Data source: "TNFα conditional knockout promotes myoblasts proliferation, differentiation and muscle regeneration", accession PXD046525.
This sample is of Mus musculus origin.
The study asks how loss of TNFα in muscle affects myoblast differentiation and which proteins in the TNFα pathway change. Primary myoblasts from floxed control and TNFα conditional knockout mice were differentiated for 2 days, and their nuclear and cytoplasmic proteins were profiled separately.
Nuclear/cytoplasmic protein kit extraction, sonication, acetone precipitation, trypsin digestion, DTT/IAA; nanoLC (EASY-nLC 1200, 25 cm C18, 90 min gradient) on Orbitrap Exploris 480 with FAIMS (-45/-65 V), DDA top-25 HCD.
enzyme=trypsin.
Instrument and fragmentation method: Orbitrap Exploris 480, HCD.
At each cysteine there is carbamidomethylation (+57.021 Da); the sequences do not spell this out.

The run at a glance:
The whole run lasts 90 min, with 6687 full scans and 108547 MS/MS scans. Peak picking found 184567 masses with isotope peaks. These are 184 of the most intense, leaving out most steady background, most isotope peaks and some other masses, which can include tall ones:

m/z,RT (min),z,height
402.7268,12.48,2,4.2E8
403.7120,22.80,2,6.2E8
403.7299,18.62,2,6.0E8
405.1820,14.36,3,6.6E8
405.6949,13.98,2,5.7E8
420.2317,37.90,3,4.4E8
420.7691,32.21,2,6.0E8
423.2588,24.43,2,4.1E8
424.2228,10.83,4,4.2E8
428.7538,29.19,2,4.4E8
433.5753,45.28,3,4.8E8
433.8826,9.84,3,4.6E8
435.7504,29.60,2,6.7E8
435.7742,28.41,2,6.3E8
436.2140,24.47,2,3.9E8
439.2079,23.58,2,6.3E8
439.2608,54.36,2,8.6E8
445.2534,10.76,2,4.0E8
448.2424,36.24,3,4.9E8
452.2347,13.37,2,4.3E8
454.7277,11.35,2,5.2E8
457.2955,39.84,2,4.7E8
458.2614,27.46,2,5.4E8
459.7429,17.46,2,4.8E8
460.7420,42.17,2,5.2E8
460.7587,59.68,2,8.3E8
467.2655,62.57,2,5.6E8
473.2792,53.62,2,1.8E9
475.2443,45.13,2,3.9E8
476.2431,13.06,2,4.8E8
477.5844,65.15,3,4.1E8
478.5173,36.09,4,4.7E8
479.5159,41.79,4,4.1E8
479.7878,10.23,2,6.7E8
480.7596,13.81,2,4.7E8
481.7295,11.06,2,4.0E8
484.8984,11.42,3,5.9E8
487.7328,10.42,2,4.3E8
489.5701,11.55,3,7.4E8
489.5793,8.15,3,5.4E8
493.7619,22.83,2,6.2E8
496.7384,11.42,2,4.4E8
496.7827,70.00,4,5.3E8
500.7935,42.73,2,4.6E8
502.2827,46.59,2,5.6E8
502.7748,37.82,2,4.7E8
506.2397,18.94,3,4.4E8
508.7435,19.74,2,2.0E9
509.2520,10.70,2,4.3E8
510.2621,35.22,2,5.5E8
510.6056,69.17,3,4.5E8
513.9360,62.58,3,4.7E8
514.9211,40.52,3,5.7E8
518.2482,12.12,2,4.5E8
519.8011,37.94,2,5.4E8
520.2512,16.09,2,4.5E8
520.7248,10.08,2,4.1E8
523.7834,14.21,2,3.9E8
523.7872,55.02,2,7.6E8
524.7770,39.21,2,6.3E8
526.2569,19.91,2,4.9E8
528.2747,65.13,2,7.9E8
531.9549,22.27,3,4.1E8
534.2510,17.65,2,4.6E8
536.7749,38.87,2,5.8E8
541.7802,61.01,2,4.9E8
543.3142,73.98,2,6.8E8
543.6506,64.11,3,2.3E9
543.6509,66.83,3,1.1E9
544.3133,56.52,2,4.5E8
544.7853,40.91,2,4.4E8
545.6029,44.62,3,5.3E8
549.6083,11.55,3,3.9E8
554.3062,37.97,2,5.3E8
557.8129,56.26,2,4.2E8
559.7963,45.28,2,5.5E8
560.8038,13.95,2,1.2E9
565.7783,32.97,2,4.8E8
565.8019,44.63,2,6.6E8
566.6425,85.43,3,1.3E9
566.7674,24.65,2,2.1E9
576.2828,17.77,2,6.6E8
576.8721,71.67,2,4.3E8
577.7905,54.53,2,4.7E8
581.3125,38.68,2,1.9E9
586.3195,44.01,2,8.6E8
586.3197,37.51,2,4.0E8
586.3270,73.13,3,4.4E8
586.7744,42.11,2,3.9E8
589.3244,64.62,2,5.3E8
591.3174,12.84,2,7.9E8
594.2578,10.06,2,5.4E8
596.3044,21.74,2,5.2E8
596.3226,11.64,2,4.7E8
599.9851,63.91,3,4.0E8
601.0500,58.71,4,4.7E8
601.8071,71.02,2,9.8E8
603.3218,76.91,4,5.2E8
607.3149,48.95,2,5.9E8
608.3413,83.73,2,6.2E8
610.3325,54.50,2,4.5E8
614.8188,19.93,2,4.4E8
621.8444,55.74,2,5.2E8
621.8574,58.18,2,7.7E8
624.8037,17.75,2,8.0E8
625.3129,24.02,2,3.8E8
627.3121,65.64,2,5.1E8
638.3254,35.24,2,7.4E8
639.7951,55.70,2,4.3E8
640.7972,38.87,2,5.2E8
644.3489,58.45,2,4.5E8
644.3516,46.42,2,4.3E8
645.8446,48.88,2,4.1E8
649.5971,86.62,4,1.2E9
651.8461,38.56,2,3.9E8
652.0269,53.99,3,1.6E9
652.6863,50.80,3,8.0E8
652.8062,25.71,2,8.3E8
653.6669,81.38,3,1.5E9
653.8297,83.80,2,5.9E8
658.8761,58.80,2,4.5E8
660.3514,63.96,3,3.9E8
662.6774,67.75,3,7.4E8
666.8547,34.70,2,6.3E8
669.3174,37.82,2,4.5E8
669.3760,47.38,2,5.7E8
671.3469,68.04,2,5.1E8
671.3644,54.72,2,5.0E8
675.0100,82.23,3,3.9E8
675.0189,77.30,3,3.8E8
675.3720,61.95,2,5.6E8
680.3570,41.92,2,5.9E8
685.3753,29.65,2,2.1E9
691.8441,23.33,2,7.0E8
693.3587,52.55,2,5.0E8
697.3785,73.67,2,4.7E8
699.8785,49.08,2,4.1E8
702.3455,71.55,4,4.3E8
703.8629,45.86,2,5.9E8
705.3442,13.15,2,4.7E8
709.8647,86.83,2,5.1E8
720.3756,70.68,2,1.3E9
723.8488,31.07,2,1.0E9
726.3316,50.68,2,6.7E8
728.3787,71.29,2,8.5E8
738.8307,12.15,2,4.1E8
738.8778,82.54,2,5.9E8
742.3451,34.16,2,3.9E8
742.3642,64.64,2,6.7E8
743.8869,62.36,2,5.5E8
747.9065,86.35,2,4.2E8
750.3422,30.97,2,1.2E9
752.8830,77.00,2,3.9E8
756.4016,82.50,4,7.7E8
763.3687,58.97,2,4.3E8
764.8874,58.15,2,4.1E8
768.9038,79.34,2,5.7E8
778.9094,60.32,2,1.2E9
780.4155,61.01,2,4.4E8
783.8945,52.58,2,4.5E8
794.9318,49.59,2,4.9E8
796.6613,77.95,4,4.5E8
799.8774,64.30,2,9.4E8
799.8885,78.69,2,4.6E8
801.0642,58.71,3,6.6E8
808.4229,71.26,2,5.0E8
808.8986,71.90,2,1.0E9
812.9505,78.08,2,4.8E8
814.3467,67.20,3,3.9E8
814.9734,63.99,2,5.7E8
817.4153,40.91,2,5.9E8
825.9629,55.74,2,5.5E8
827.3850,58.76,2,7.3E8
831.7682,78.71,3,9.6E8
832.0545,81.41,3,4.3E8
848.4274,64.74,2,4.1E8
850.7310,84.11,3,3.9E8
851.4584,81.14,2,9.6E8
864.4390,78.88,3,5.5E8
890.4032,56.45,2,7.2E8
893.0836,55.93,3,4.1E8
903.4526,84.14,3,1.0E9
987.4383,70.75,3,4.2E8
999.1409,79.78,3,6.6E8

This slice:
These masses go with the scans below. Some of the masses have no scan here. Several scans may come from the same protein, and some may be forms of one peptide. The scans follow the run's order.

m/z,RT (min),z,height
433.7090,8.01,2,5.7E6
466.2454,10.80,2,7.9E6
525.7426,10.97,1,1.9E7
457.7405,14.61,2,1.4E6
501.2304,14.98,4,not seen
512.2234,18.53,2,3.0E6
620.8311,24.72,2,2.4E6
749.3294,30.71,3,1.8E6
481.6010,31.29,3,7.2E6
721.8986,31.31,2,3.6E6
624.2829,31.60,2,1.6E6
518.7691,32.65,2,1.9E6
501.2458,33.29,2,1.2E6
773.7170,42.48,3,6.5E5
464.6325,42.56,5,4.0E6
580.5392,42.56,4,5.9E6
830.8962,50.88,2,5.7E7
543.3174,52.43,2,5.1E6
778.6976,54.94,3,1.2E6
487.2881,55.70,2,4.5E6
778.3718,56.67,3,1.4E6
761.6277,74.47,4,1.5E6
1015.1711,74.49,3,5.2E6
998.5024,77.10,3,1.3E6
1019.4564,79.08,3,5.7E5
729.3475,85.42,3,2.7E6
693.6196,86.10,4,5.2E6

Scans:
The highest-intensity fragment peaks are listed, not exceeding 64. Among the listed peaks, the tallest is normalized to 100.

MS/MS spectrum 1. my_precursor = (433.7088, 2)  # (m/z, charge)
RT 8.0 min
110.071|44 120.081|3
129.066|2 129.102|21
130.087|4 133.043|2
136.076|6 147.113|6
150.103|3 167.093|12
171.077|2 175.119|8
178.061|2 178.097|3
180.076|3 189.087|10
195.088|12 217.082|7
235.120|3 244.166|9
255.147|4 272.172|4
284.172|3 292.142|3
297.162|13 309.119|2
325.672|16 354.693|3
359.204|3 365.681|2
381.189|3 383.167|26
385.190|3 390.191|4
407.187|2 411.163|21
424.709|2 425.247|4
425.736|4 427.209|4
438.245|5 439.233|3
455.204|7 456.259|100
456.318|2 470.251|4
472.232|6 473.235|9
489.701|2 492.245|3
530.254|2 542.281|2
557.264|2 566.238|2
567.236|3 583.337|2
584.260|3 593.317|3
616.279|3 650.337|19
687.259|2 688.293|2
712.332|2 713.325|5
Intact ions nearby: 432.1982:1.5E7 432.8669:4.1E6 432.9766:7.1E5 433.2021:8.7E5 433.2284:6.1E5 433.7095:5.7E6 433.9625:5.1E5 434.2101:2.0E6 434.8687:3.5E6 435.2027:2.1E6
Leading candidate: SEGHPSPR 0.99
Marked peaks: y(4) 456.26, imm. H 110.07, a(4) 383.17, b(4) 411.16, y(6) 650.34, y(6)++ 325.67, y(5)++ 297.16, internal GH 195.09, internal GH-CO 167.09, a(2) 189.09, y(1) 175.12, b(2) 217.08, y(4)-H2O 438.25, y(7)++ 390.19, y(2)-NH3 255.15, y(2) 272.17, y(5) 593.32, internal HP 235.12, y(3) 359.20, y(4)-NH3 439.23, internal GHP 292.14, y(7)-H2O++ 381.19

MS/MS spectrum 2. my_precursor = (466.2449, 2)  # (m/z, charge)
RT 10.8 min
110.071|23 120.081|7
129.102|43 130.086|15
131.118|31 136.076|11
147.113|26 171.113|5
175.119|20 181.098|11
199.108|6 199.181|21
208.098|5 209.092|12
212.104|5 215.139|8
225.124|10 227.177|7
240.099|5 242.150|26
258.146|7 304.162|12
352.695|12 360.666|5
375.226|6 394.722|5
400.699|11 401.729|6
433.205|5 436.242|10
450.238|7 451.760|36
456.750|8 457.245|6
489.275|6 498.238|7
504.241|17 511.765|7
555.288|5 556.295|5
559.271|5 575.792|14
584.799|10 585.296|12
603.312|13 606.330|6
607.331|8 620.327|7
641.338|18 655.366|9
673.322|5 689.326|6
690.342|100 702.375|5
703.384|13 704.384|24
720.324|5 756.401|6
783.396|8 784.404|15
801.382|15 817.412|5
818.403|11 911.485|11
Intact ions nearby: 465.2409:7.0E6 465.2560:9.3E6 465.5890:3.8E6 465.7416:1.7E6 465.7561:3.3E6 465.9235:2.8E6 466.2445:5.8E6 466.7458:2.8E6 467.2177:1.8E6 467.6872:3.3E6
Leading candidate: LQSVAEER 0.99
Marked peaks: y(6) 690.34, b(2) 242.15, y(1) 175.12, y(4) 504.24, y(7)-NH3 801.38, y(5) 603.31, y(2) 304.16, y(5)-H2O 585.30, y(7)-H2O++ 400.70, y(7) 818.40, b(2)-NH3 225.12, internal SVA 258.15, precursor-H2O++ 457.25, y(6)-NH3 673.32, y(3) 433.21

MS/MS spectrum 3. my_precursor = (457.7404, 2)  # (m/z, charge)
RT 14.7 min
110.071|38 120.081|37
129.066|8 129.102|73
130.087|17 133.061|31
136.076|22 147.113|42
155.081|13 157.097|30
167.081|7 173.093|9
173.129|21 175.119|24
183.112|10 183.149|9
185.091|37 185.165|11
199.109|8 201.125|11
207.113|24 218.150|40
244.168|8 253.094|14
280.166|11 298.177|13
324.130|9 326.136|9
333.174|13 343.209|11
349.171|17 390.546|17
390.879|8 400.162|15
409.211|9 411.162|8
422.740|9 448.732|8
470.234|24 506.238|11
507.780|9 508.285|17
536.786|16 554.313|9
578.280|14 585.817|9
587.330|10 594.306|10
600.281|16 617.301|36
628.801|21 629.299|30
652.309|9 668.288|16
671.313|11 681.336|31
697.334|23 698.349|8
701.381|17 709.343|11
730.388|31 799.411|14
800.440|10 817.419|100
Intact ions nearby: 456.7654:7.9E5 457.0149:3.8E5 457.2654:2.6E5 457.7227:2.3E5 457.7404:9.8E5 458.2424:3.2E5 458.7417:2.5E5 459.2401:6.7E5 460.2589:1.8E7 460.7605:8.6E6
Leading candidate: PSIFHDAK 0.99
Marked peaks: y(7) 817.42, y(1)-H2O 129.10, y(1) 147.11, y(2) 218.15, imm. H 110.07, imm. F 120.08, b(2) 185.09, y(5) 617.30, y(6) 730.39, a(2) 157.10, y(4) 470.23, b(6) 697.33, b(6)++ 349.17, y(1)-NH3 130.09, y(5)-NH3 600.28, internal FHD 400.16, y(7)-H2O 799.41, internal HD 253.09, y(3) 333.17, b(3) 298.18, y(2)-NH3 201.13, b(3)-H2O 280.17, internal HDA 324.13, y(7)++ 409.21, precursor-H2O++ 448.73, b(2)-H2O 167.08

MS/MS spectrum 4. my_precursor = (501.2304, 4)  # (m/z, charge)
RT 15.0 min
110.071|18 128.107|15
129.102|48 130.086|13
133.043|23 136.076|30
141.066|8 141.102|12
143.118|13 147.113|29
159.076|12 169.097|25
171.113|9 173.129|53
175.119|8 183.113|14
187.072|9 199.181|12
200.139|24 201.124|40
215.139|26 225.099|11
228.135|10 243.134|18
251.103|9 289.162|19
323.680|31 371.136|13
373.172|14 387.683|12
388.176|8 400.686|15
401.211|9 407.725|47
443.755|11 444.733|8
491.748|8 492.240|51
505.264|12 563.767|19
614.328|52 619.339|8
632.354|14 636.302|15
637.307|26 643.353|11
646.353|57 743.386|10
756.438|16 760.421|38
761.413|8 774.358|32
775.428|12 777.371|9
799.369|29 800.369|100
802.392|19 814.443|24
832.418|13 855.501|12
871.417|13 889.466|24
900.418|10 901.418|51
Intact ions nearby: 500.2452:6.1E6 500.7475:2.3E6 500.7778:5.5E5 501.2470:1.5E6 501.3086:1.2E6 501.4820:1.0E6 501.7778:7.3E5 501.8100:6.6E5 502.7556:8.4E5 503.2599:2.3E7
Leading candidate: GQHEVHGMPSAN[Deamidated]AHNTWK 0.35 or GQHEVHGMPSANAHN[Deamidated]TWK 0.20
The peaks do not settle the modification site.
Marked peaks for the leading candidate: y(1)-H2O 129.10, y(1) 147.11, y(10)++ 563.77, imm. H 110.07, b(7)++ 373.17, y(1)-NH3 130.09, y(7) 871.42

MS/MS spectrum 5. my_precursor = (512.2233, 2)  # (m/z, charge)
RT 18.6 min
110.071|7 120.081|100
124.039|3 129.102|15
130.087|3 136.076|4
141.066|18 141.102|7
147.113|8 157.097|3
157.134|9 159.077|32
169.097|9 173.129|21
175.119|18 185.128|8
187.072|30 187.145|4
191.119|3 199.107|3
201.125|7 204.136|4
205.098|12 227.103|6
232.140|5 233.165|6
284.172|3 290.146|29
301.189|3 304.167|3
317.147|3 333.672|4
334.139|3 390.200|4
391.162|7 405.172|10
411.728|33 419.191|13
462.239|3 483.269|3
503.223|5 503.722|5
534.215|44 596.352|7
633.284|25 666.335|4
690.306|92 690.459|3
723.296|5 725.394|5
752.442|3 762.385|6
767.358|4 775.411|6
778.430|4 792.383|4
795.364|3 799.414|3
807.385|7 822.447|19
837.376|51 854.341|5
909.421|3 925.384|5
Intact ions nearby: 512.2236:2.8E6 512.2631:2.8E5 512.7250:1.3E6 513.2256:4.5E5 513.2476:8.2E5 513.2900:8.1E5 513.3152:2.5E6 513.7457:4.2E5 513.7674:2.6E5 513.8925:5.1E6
Leading candidate: GEFGVEDDR 0.99
Marked peaks: imm. F 120.08, y(6) 690.31, y(7) 837.38, y(4) 534.22, a(2) 159.08, b(2) 187.07, y(2) 290.15, y(5) 633.28, y(1) 175.12, internal GV-CO 129.10, y(7)++ 419.19, internal FG 205.10, y(3) 405.17, b(4) 391.16, precursor-H2O++ 13C 503.72, precursor-H2O++ 503.22, y(5)++ 317.15, internal GV 157.10, b(3) 334.14, internal FGV 304.17

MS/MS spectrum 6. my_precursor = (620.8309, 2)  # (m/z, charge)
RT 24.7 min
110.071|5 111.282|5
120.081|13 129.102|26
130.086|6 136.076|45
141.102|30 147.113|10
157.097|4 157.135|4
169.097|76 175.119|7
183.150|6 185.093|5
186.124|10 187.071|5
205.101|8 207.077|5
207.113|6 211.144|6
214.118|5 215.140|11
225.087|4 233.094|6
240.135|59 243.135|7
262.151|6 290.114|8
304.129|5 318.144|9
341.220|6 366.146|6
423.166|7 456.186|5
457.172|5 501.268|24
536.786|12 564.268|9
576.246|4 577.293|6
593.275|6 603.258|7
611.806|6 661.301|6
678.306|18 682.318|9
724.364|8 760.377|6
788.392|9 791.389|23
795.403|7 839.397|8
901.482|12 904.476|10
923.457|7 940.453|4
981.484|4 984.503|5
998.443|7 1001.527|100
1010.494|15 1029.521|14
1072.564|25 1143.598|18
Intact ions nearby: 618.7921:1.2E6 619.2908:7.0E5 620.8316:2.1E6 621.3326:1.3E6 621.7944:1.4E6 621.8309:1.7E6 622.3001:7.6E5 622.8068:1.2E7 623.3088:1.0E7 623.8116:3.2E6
Leading candidate: PAAPLLNSNSEK 0.99
Marked peaks: y(9) 1001.53, b(2) 169.10, b(3) 240.14, a(2) 141.10, y(1)-H2O 129.10, y(10) 1072.56, y(9)++ 501.27, y(7) 791.39, y(11) 1143.60, y(6) 678.31, y(10)++ 536.79, y(8) 904.48, y(1) 147.11, y(5) 564.27, y(1)-NH3 130.09, internal PL-CO 183.15, internal LLN 341.22, internal PL 211.14, y(9)-NH3 984.50

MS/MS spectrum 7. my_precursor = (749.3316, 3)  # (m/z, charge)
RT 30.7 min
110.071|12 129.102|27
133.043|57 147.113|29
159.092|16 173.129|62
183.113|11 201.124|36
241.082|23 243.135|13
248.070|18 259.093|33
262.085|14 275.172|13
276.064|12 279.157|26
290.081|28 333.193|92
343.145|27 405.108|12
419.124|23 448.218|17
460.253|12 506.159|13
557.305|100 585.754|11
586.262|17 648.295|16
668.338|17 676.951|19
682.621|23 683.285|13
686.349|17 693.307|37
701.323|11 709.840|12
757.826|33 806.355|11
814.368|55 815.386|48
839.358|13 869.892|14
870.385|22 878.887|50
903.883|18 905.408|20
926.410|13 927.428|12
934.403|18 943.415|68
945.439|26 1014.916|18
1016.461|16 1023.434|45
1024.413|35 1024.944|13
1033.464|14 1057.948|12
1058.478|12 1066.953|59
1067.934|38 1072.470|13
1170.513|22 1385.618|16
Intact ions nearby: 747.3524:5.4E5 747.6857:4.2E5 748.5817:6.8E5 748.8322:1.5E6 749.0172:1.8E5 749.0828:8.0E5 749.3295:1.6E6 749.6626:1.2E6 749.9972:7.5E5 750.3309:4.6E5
Leading candidate: LSCEELESQHQQEAEDWK 0.99
Marked peaks: y(2) 333.19, y(15)++ 943.42, a(2) 173.13, y(17)++ 1066.95, imm. C(cam) 133.04, y(13)++ 814.37, y(14)++ 878.89, y(16)++ 1023.43, y(11)++ 693.31, b(2) 201.12, y(12)++ 757.83, internal EE 259.09, y(1) 147.11, internal CE 290.08, b(3)-H2O 343.15, y(1)-H2O 129.10, internal EE-H2O 241.08, internal CEE 419.12, y(16)+++ 682.62, y(14)-NH3++ 870.39, y(9) 1170.51, y(7) 905.41, y(15)-H2O++ 934.40, y(16)-NH3++ 1014.92, internal SC 248.07, y(3) 448.22, y(5) 648.30, y(11) 1385.62, imm. W 159.09, y(14)-H2O++ 869.89, internal CE-CO 262.09, y(8) 1033.46, internal EL 243.14, internal SCEE 506.16, imm. H 110.07, y(17)-H2O++ 1057.95, b(2)-H2O 183.11, y(9)++ 585.75

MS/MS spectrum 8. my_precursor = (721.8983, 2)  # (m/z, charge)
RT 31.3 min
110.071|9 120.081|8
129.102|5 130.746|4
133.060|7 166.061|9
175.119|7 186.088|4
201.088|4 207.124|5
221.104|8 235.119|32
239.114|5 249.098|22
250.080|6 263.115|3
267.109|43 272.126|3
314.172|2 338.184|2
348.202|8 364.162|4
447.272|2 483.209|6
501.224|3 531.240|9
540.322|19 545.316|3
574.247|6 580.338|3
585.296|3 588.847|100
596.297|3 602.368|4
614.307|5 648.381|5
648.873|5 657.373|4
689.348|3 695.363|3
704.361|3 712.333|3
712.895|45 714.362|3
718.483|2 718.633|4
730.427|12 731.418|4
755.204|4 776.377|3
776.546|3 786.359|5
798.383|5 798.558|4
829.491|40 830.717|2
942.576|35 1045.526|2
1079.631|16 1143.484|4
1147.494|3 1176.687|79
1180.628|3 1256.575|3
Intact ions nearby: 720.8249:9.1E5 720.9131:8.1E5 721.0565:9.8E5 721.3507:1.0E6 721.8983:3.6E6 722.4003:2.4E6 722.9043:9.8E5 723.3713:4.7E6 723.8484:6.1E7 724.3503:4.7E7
Leading candidate: EHPHIVQNLLSR 0.99
Marked peaks: y(10)++ 588.85, y(10) 1176.69, precursor-H2O++ 712.90, b(2) 267.11, y(7) 829.49, y(8) 942.58, internal HP 235.12, b(2)-H2O 249.10, y(9)++ 540.32, y(9) 1079.63, y(6) 730.43, imm. H 110.07, internal PHI 348.20, y(1) 175.12, b(4)-H2O 483.21, a(2) 239.11, b(5) 614.31, internal HP-CO 207.12, y(5) 602.37, b(3) 364.16, y(11)++ 657.37, y(10)-NH3++ 580.34, b(5)-H2O 596.30, b(4) 501.22, b(6)-H2O 695.36, internal PHIV 447.27

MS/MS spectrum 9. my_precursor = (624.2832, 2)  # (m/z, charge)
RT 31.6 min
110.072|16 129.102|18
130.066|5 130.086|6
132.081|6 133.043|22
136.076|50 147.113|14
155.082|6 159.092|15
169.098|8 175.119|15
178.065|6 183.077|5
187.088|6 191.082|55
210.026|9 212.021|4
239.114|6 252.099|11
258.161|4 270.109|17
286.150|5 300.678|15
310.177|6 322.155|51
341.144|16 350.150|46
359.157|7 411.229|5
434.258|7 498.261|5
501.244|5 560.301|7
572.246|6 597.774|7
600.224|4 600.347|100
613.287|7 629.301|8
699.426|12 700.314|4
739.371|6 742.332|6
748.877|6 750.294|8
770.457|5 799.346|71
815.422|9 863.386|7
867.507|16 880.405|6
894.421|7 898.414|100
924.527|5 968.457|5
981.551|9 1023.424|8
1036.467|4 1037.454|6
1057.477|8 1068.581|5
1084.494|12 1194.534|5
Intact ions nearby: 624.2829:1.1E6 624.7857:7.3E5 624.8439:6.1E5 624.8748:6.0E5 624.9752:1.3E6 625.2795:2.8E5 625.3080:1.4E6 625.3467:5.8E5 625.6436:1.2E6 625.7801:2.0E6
Leading candidate: YWVGEDSTYK 0.99
Marked peaks: y(8) 898.41, y(7) 799.35, a(2) 322.16, imm. Y 136.08, b(2) 350.15, y(1)-H2O 129.10, imm. W 159.09, y(1) 147.11, y(9) 1084.49, y(5) 613.29, y(8)-H2O 880.41, y(1)-NH3 130.09, y(2) 310.18, y(6) 742.33, y(4) 498.26, y(3) 411.23

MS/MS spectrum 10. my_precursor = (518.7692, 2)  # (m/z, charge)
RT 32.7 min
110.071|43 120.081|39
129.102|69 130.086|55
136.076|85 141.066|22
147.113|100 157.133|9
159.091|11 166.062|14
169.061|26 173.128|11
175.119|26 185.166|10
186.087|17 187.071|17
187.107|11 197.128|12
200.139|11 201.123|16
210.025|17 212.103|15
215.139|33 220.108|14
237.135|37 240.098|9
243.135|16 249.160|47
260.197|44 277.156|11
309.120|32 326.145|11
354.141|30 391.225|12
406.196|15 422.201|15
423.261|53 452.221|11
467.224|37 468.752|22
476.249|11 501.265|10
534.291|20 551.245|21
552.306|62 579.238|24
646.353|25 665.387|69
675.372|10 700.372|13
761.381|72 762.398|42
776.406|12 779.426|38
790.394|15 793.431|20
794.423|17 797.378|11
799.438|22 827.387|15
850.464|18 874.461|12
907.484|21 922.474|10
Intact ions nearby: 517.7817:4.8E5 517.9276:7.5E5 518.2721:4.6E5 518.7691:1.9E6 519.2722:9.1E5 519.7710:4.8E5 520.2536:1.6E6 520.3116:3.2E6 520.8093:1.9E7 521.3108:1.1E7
Leading candidate: EGANLEYLK 0.99
Marked peaks: y(1) 147.11, imm. Y 136.08, y(1)-H2O 129.10, y(5) 665.39, y(4) 552.31, y(1)-NH3 130.09, y(3) 423.26, y(2) 260.20, y(6)-NH3 762.40, y(6) 779.43, b(5)-H2O 467.22, internal LE-CO 215.14, b(4)-H2O 354.14, b(2)-H2O 169.06, y(8) 907.48, y(4)-H2O 534.29, y(7) 850.46, internal AN 186.09, b(2) 187.07, internal LE 243.14, internal LEY 406.20, b(3)-H2O 240.10
Likely interfering peptide: YLDGLTAER (2+), giving y(1) 175.12, b(2) 277.16, y(4) 476.25, y(6) 646.35, y(7) 761.38, y(8) 874.46

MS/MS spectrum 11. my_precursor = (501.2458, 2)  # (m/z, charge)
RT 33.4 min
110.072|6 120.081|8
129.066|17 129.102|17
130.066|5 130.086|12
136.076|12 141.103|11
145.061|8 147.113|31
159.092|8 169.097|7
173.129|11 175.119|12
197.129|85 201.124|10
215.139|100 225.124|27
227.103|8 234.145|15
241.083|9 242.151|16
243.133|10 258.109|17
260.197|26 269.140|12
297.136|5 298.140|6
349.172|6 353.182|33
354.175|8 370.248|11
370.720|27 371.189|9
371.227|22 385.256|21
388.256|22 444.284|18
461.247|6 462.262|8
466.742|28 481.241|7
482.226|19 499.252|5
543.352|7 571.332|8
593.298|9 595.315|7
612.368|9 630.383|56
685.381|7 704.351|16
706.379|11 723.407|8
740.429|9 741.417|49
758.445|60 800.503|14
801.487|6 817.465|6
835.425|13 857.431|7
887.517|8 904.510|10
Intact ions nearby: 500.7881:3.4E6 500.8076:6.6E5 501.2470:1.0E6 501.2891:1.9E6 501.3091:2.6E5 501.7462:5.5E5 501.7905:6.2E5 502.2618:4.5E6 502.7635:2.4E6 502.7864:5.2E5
Leading candidate: SGGN[Deamidated]NWPLR 0.75
Marked peaks: y(3) 385.26, y(1) 175.12, b(2) 145.06, y(4) 571.33, imm. W 159.09, y(5) 685.38, y(7) 857.43

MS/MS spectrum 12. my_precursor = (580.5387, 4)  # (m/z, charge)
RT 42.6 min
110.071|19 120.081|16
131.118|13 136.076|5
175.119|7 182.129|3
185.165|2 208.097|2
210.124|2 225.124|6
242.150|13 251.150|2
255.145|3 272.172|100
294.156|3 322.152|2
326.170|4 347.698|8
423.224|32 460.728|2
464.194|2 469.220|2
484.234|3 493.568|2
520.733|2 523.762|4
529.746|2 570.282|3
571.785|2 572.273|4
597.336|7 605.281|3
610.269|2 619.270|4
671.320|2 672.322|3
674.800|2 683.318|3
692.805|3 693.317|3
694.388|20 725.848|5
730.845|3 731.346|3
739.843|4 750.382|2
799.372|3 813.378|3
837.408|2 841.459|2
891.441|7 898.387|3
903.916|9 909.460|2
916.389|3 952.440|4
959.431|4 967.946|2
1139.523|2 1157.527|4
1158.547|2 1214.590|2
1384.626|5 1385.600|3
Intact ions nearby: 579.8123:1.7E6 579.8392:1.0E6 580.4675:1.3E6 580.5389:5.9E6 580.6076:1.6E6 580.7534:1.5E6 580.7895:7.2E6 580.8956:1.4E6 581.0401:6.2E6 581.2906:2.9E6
Leading candidate: LQYYHEHSVPSHFPPLDPR 0.99
Marked peaks: y(2) 272.17, internal PPLD 423.22, y(6) 694.39, imm. H 110.07, imm. F 120.08, b(2) 242.15, y(6)++ 347.70, y(1) 175.12, y(5) 597.34, b(2)-NH3 225.12, imm. Y 136.08, b(12)++ 739.84, internal PLD 326.17, b(9) 1157.53, b(12)-H2O++ 13C 731.35, y(2)-NH3 255.15, b(13)++ 813.38, b(12)-H2O++ 730.85, internal PSHF 469.22, b(12)+++ 493.57, y(7) 841.46, b(9)-H2O 1139.52, b(11)++ 671.32, b(8)-H2O++ 520.73, internal YYH 464.19, internal PSH 322.15

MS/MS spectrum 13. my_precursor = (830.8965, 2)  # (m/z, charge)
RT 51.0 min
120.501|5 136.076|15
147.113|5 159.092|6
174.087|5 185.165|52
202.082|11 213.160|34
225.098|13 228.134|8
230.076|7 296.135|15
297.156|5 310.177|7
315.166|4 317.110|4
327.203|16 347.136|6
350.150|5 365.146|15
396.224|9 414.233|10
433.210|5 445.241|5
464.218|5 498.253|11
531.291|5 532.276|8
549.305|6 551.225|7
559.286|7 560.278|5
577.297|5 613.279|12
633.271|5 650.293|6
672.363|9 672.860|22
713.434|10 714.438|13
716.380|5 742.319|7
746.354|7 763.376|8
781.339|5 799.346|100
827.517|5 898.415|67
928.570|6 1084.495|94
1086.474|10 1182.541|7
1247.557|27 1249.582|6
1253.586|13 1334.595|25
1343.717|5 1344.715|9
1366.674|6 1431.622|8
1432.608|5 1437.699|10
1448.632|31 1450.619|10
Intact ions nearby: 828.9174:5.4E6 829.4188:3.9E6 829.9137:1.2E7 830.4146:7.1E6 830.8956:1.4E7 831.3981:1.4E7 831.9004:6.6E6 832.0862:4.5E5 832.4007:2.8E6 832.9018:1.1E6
Compared with scan 9, this peptide measures about 413.23 Da heavier. Recurring here: that scan's y(1), y(2), y(4), y(5), y(6), y(7), y(8) and y(9). Shifted by that mass: scan 9's b(2) to 763.38 (b(6) here).
Leading candidate: VLNSYWVGEDSTYK 0.99
Marked peaks: y(7) 799.35, y(9) 1084.50, y(8) 898.42, a(2) 185.17, b(2) 213.16, y(12) 1448.63, y(10) 1247.56, y(11) 1334.60, b(3) 327.20, imm. Y 136.08, internal NSY 365.15, y(5) 613.28, internal NS 202.08, y(4) 498.25, b(4) 414.23, b(4)-H2O 396.22, b(6) 763.38, internal LN 228.13, y(6) 742.32, internal NSYW 551.23, b(6)-NH3 746.35, b(5)-H2O 559.29, y(2) 310.18, internal NSY-H2O 347.14, a(5) 549.31, imm. W 159.09, y(7)-H2O 781.34, y(1) 147.11, b(5) 577.30, internal NS-CO 174.09, internal YW 350.15, internal LNS-H2O 297.16, internal LNS 315.17

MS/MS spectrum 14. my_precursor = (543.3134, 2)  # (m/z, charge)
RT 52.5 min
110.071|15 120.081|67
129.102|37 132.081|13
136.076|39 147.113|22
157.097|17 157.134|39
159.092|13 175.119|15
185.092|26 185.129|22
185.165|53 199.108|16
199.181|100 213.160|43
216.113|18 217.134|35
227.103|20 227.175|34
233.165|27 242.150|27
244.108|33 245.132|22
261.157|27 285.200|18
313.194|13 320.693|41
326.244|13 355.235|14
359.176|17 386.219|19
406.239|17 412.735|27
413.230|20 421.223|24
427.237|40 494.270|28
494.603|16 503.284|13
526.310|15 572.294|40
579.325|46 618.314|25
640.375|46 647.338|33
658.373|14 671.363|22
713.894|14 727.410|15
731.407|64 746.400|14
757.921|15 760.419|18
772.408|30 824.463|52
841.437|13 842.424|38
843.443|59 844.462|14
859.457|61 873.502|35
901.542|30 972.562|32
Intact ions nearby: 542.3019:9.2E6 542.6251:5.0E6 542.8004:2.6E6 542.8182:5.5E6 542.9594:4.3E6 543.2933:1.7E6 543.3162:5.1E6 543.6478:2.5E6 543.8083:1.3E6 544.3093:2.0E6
Leading candidate: LLQLDLENK 0.99
Marked peaks: a(2) 199.18, y(6) 731.41, y(7) 859.46, y(7)-NH3 842.42, y(1)-H2O 129.10, b(2) 227.18, y(2) 261.16, y(5) 618.31, y(7)-H2O++ 421.22, y(1) 147.11, b(3) 355.24, y(4) 503.28, y(7)-H2O 841.44
Likely interfering peptide: LVLLGESAVGK (2+), giving b(2) 213.16, b(3) 326.24, y(7) 647.34, y(8) 760.42, y(9) 873.50

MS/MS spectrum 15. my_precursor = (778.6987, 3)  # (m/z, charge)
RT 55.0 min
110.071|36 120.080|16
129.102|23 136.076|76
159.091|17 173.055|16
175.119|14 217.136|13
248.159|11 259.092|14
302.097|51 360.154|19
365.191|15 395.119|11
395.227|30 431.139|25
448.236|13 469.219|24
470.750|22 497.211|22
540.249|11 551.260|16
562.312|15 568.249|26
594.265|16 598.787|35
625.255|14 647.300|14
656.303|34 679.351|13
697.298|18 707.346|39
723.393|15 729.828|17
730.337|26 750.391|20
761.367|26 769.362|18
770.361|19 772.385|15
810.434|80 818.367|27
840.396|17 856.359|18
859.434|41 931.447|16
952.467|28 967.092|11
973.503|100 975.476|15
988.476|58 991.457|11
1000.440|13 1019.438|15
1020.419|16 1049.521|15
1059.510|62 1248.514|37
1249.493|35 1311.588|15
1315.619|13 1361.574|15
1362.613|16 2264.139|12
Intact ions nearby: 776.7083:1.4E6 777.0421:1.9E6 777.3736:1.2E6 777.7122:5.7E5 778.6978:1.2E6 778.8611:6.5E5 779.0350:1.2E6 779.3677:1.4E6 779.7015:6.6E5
Leading candidate: DGEEPAKEYNN[Deamidated]IYSTNIFTK 0.60 or DGEEPAKEYN[Deamidated]NIYSTNIFTK 0.40
The peaks do not settle the modification site.
Marked peaks for the leading candidate: y(8) 973.50, y(7) 810.43, imm. Y 136.08, b(3) 302.10, y(14)-H2O++ 859.43, b(11) 1248.51, y(3) 395.23, y(16)++ 952.47, b(4) 431.14, y(1)-H2O 129.10, b(8) 856.36, b(2) 173.06, imm. F 120.08, b(12) 1361.57, y(6) 723.39, b(9) 1019.44, y(2) 248.16

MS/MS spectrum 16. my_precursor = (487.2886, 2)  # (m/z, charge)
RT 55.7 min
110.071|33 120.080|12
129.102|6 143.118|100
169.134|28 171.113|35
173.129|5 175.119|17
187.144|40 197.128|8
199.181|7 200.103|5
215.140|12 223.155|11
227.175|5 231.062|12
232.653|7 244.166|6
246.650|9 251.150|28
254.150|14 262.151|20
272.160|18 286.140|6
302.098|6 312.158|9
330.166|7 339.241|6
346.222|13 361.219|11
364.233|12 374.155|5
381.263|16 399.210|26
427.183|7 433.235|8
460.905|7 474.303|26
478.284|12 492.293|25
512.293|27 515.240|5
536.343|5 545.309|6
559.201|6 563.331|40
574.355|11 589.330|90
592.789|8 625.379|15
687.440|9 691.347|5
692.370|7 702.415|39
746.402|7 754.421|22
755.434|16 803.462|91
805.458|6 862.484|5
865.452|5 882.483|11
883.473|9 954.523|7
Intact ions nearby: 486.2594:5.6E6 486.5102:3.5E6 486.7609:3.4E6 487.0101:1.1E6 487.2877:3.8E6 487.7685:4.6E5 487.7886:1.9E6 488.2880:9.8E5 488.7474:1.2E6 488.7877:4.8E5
Leading candidate: [Acetyl]-KTLDSVLR 0.35 or AVLEVTVSR 0.05
Marked peaks for the leading candidate: a(1) 143.12, y(7) 803.46, y(5) 589.33, internal TL-CO 187.14, y(6) 702.42, b(1) 171.11, y(4) 474.30, b(2) 272.16, y(1) 175.12, b(2)-H2O 254.15, internal TL 215.14, precursor-H2O++ 478.28, internal TLD-H2O 312.16, internal TL-H2O 197.13, internal TLD 330.17, a(2) 244.17

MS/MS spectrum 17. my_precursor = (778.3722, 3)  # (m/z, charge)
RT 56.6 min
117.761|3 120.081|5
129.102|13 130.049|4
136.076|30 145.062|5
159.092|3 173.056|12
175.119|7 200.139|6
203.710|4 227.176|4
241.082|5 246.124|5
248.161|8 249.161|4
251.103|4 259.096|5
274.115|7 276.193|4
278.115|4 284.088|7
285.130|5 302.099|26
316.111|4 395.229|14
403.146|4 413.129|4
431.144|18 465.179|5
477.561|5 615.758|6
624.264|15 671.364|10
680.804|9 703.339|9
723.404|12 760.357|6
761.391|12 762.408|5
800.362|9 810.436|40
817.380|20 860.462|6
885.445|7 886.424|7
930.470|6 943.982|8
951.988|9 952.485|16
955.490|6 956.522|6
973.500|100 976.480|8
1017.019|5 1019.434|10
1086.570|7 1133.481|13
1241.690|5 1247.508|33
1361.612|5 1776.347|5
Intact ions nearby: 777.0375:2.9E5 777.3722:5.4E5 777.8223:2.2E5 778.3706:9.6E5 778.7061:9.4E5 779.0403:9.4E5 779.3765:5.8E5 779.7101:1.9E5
Leading candidate: DGEEPAKEYNNIYSTNIFTK 0.99
Marked peaks: y(8) 973.50, y(7) 810.44, b(11) 1247.51, imm. Y 136.08, b(3) 302.10, b(4) 431.14, y(16)++ 13C 952.49, b(11)++ 624.26, y(3) 395.23, b(10) 1133.48, y(1)-H2O 129.10, y(6) 723.40, b(2) 173.06, b(9) 1019.43, internal PAKEYN 703.34, y(16)++ 951.99, b(12)++ 680.80, y(2) 248.16, b(3)-H2O 284.09, internal AK 200.14, y(8)-H2O 955.49, imm. F 120.08, a(2) 145.06, b(4)-H2O 413.13, internal YS 251.10, internal YN 278.12, a(4) 403.15

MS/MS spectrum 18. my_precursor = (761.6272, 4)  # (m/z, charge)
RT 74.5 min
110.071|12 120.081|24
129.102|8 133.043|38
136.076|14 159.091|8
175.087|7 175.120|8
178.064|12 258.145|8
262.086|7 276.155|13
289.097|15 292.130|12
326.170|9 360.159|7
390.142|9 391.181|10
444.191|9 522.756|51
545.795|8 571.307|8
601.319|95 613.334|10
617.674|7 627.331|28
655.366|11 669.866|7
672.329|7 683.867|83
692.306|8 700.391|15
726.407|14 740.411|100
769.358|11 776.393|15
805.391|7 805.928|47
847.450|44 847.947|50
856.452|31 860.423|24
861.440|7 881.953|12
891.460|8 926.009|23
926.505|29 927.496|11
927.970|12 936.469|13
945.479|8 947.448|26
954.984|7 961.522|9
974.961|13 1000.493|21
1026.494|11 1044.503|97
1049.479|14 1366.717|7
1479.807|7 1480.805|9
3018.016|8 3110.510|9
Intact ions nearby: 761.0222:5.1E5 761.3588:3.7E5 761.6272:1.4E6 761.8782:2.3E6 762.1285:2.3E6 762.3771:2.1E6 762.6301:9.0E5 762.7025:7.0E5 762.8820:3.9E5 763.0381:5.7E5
Leading candidate: YQIHLGLQHYLIMTCQPSCVPLDEK 0.99
Marked peaks: b(12)++ 740.41, y(9) 1044.50, y(5) 601.32, b(11)++ 683.87, y(9)++ 522.76, b(14)-NH3++ 847.95, b(13)++ 805.93, b(14)-H2O++ 847.45, imm. C(cam) 133.04, b(14)++ 856.45, b(10)++ 627.33, y(8) 947.45, y(7) 860.42, b(16)++ 1000.49, internal CQ 289.10, y(6) 700.39, imm. Y 136.08, y(2) 276.16, b(15)++ 936.47, imm. H 110.07, b(15)-NH3++ 927.97, b(2) 292.13, y(9)-H2O 1026.49, b(5) 655.37, y(3) 391.18, internal PSCV 444.19, internal TCQ 390.14, b(12) 13C 1480.81, internal PLD 326.17, y(1)-H2O 129.10, y(2)-H2O 258.15, b(9)++ 545.80, b(14)+++ 571.31, b(11) 1366.72, b(12) 1479.81, internal TC 262.09

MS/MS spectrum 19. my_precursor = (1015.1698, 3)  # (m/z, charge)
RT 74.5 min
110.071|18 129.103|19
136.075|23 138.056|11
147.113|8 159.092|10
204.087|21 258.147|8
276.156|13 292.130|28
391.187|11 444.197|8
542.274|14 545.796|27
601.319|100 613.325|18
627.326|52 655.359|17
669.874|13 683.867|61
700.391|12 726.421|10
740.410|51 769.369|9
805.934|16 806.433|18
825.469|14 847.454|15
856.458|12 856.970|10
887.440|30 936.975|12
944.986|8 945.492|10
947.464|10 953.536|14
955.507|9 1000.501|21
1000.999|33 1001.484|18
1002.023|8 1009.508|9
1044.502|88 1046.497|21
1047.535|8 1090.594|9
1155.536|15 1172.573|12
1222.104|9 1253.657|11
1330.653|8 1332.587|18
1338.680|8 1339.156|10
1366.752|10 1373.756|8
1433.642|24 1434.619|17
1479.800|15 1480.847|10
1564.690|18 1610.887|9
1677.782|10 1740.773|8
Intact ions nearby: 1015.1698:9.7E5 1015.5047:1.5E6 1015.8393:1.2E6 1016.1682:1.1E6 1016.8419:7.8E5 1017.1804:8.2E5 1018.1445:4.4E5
Same neutral mass as scan 18, at another charge and at about the same time. Recurring here: scan 18's b(14)++, b(16)++, y(2), y(3), y(5), y(6), y(8) and y(9).
Leading candidate: YQIHLGLQHYLIMTCQPSCVPLDEK 0.99
Marked peaks: y(5) 601.32, y(9) 1044.50, b(11)++ 683.87, b(10)++ 627.33, b(12)++ 740.41, b(16)++ 13C 1001.00, b(2) 292.13, b(9)++ 545.80, y(12) 1433.64, imm. Y 136.08, b(16)++ 1000.50, y(1)-H2O 129.10, y(13) 1564.69, b(13)++ 13C 806.43, imm. H 110.07, y(11) 1332.59, b(5) 655.36, b(13)++ 805.93, y(10)-NH3 1155.54, b(14)-H2O++ 847.45, b(12) 1479.80, b(4) 542.27, b(7) 825.47, b(8) 953.54, y(2) 276.16, y(10) 1172.57, y(6) 700.39, b(14)++ 856.46, y(3) 391.19, b(10) 1253.66, y(14) 1677.78, y(8) 947.46, b(11) 1366.75, b(20)++ 1222.10, b(9) 1090.59, precursor-NH3+++ 1009.51, y(2)-H2O 258.15, y(1) 147.11

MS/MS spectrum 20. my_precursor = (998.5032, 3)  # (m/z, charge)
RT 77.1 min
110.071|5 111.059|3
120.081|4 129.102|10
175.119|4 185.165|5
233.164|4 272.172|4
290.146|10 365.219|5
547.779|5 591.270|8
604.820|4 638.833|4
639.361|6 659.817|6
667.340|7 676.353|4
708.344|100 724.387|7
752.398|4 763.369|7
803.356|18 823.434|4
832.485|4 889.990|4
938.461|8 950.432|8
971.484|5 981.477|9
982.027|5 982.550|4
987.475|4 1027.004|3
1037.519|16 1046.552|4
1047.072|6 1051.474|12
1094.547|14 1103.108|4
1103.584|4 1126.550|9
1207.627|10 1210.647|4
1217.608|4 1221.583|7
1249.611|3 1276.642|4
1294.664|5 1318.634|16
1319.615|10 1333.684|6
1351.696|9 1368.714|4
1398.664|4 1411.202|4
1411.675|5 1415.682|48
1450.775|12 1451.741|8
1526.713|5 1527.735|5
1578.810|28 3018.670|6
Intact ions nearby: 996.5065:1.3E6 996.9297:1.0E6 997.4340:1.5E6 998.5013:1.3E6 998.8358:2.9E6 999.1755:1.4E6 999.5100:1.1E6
Leading candidate: VLSVSHEADVGLSGVQPPGLTFPDSVDDR 0.99
Marked peaks: y(13)++ 708.34, y(13) 1415.68, b(16) 1578.81, y(7) 803.36, y(12) 1318.63, b(10) 1037.52, b(11) 1094.55, b(15) 1450.78, y(9) 1051.47, b(12) 1207.63, y(2) 290.15, b(14) 1351.70, y(5) 591.27, y(8) 950.43, b(9) 938.46, y(14)-H2O++ 763.37, b(14)-H2O++ 667.34, y(11) 1221.58, y(12)++ 659.82, b(14)-H2O 1333.68, b(11)++ 547.78, y(14)-NH3 1526.71, b(13) 1294.66, internal PPGL 365.22, imm. H 110.07, a(2) 185.17, b(13)-H2O 1276.64, b(7) 752.40, y(13)-NH3 1398.66, b(14)++ 676.35, b(13)-H2O++ 638.83, imm. F 120.08, b(8) 823.43, y(1) 175.12

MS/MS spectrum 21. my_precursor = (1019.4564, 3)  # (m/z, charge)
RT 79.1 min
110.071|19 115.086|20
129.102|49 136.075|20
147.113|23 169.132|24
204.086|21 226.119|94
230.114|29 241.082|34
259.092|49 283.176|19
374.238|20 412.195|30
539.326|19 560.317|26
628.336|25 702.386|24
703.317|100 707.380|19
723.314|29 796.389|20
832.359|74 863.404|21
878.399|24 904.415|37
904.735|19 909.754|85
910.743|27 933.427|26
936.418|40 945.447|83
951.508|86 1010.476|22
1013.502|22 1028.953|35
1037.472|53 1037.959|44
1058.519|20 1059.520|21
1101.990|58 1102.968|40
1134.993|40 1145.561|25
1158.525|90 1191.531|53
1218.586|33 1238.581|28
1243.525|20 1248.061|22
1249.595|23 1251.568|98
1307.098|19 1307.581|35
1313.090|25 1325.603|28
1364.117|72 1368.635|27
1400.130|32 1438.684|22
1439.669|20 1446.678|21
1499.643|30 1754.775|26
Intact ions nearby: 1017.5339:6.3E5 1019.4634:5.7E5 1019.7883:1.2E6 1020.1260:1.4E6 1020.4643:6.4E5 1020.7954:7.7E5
Leading candidate: EEAPQWLESDSCQKCEQPFFWNIK 0.99
Marked peaks: y(19)++ 1251.57, y(18)++ 1158.53, y(7) 951.51, y(21)++ 1364.12, y(17)++ 1101.99, y(16)++ 1037.47, b(2) 259.09, y(1)-H2O 129.10, y(14)++ 936.42, y(16)-NH3++ 1028.95, b(2)-H2O 241.08, internal PQW 412.20, b(6)-H2O 723.31, y(10) 1368.64, y(4) 560.32, y(22)+++ 933.43, y(1) 147.11, y(3) 374.24, y(20)-NH3++ 1307.10, y(5) 707.38

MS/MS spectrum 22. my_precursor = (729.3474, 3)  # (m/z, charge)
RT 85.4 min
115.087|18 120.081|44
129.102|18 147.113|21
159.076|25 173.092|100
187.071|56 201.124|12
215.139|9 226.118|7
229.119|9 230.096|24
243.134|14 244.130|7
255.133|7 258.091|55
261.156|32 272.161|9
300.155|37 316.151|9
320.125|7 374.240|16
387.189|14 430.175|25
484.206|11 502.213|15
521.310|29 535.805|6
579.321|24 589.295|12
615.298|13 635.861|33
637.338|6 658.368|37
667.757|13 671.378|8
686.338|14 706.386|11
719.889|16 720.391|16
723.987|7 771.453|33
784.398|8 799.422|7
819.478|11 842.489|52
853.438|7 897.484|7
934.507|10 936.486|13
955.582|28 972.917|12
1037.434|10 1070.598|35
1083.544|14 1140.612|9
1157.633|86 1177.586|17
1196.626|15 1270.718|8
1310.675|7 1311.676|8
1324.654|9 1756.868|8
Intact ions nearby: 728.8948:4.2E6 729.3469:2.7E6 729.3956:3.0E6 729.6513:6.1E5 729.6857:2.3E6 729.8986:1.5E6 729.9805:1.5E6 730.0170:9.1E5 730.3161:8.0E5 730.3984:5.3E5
Leading candidate: VELLHNIDQDFFDGLPCPG 0.90
Marked peaks: y(2) 173.09, imm. F 120.08, y(4) 430.18, b(10) 1177.59, b(10)++ 589.30, a(2) 201.12, b(7) 819.48, b(6) 706.39, b(8) 934.51, b(11) 1324.65, b(2) 229.12, b(15) 1756.87, internal FDG 320.13

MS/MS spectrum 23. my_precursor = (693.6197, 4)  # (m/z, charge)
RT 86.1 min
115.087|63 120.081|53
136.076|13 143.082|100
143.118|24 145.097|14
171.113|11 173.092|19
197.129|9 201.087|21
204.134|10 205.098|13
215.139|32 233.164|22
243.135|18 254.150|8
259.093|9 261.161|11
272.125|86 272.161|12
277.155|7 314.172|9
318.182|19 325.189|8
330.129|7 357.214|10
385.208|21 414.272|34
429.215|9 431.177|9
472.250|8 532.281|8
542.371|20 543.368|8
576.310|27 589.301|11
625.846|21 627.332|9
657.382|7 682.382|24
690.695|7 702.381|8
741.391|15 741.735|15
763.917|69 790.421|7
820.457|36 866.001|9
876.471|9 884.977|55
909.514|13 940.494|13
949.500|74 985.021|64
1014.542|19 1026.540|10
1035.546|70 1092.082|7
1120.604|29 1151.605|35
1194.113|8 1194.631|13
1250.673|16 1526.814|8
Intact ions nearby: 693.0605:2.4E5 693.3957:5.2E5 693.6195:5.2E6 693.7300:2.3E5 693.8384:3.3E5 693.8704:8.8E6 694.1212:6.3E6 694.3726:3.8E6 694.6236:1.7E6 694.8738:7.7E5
Leading candidate: AAELFGLTAEEIYLVHDELDKPLGK 0.99
Marked peaks: b(2) 143.08, b(3) 272.13, y(16)++ 949.50, y(18)++ 1035.55, y(13)++ 763.92, y(17)++ 985.02, a(2) 115.09, y(15)++ 884.98, imm. F 120.08, y(14)++ 820.46, y(10) 1151.61, y(4) 414.27, internal LT 215.14, y(20)++ 1120.60, y(10)++ 576.31, internal GL-CO 143.12, y(12)++ 682.38, internal LF-CO 233.16, y(11)++ 625.85, b(4) 385.21, internal AE 201.09, y(5) 542.37, internal LFG 318.18, internal TA 173.09, y(9) 1014.54, internal EL 243.14, y(11) 1250.67, internal TA-CO 145.10, y(16)-H2O++ 940.49, internal FG 205.10, imm. Y 136.08, internal GLT 272.16, internal LF 261.16, internal GL 171.11, b(6) 589.30, y(2) 204.13, y(18)-H2O++ 1026.54, a(4) 357.21, internal LT-H2O 197.13, internal AEL 314.17, y(15)-NH3++ 876.47, internal TAEE 431.18, internal EE 259.09, y(21)++ 1194.11, b(5) 532.28, internal GLT-H2O 254.15, b(7) 702.38, y(13) 1526.81, y(6) 657.38, internal AEE 330.13, internal IY 277.16, y(19)++ 1092.08, y(18)+++ 690.70

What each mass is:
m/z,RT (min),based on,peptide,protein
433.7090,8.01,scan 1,SEGHPSPR,Arsb
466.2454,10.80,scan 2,LQSVAEER,Rpl15
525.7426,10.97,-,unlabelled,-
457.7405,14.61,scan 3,PSIFHDAK,Pecam1
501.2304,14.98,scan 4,GQHEVHGMPSAN[Deamidated]AHNTWK (only a guess),"Sdf2l1, if the peptide is right"
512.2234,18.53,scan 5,GEFGVEDDR,Gcc1
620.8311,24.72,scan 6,PAAPLLNSNSEK,Pecam1
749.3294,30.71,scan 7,LSCEELESQHQQEAEDWK,Gcc1
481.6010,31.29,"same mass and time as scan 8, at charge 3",EHPHIVQNLLSR,Arsb
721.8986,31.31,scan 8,EHPHIVQNLLSR,Arsb
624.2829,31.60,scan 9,YWVGEDSTYK,Rpl15
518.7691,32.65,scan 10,EGANLEYLK,Gcc1
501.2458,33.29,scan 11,SGGN[Deamidated]NWPLR (uncertain),"Arsb, if the peptide is right"
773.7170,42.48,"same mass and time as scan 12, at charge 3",LQYYHEHSVPSHFPPLDPR,Arsb
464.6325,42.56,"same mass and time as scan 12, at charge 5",LQYYHEHSVPSHFPPLDPR,Arsb
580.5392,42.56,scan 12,LQYYHEHSVPSHFPPLDPR,Arsb
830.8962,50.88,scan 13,VLNSYWVGEDSTYK,Rpl15
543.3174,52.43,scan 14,LLQLDLENK,Gcc1
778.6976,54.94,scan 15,DGEEPAKEYNN[Deamidated]IYSTNIFTK (site uncertain),Arsb
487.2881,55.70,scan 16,[Acetyl]-KTLDSVLR (only a guess),-
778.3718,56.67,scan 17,DGEEPAKEYNNIYSTNIFTK,Arsb
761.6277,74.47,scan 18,YQIHLGLQHYLIMTCQPSCVPLDEK,Arsb
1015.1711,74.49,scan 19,YQIHLGLQHYLIMTCQPSCVPLDEK,Arsb
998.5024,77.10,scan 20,VLSVSHEADVGLSGVQPPGLTFPDSVDDR,Gcc1
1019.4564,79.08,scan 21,EEAPQWLESDSCQKCEQPFFWNIK,Wdfy1
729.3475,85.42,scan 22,VELLHNIDQDFFDGLPCPG,Arsb
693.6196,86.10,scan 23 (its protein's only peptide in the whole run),AAELFGLTAEEIYLVHDELDKPLGK,Ptrh1 (rests on one peptide)

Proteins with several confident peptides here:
- Scans 1, 8, 12, 15, 17, 18, 19 and 22: 6 peptides of Arylsulfatase B (Arsb, P50429). These scans cover residues 104-128, 199-218, 382-408 and 491-521 of its 534 residues. Scan 11 may belong here too.
- Scans 2, 9 and 13: 3 peptides of Large ribosomal subunit protein eL15 (Rpl15, Q9CZM2). These scans cover residues 98-105 and 115-128 of its 204 residues.
- Scans 3 and 6: 2 peptides of Platelet endothelial cell adhesion molecule (Pecam1, Q08481). These scans cover residues 400-407 and 629-640 of its 727 residues.
- Scans 5, 7, 10, 14 and 20: 5 peptides of GRIP and coiled-coil domain-containing protein 1 (Gcc1, Q9D4H2). These scans cover residues 58-86, 112-120, 398-406, 536-553 and 719-727 of its 778 residues.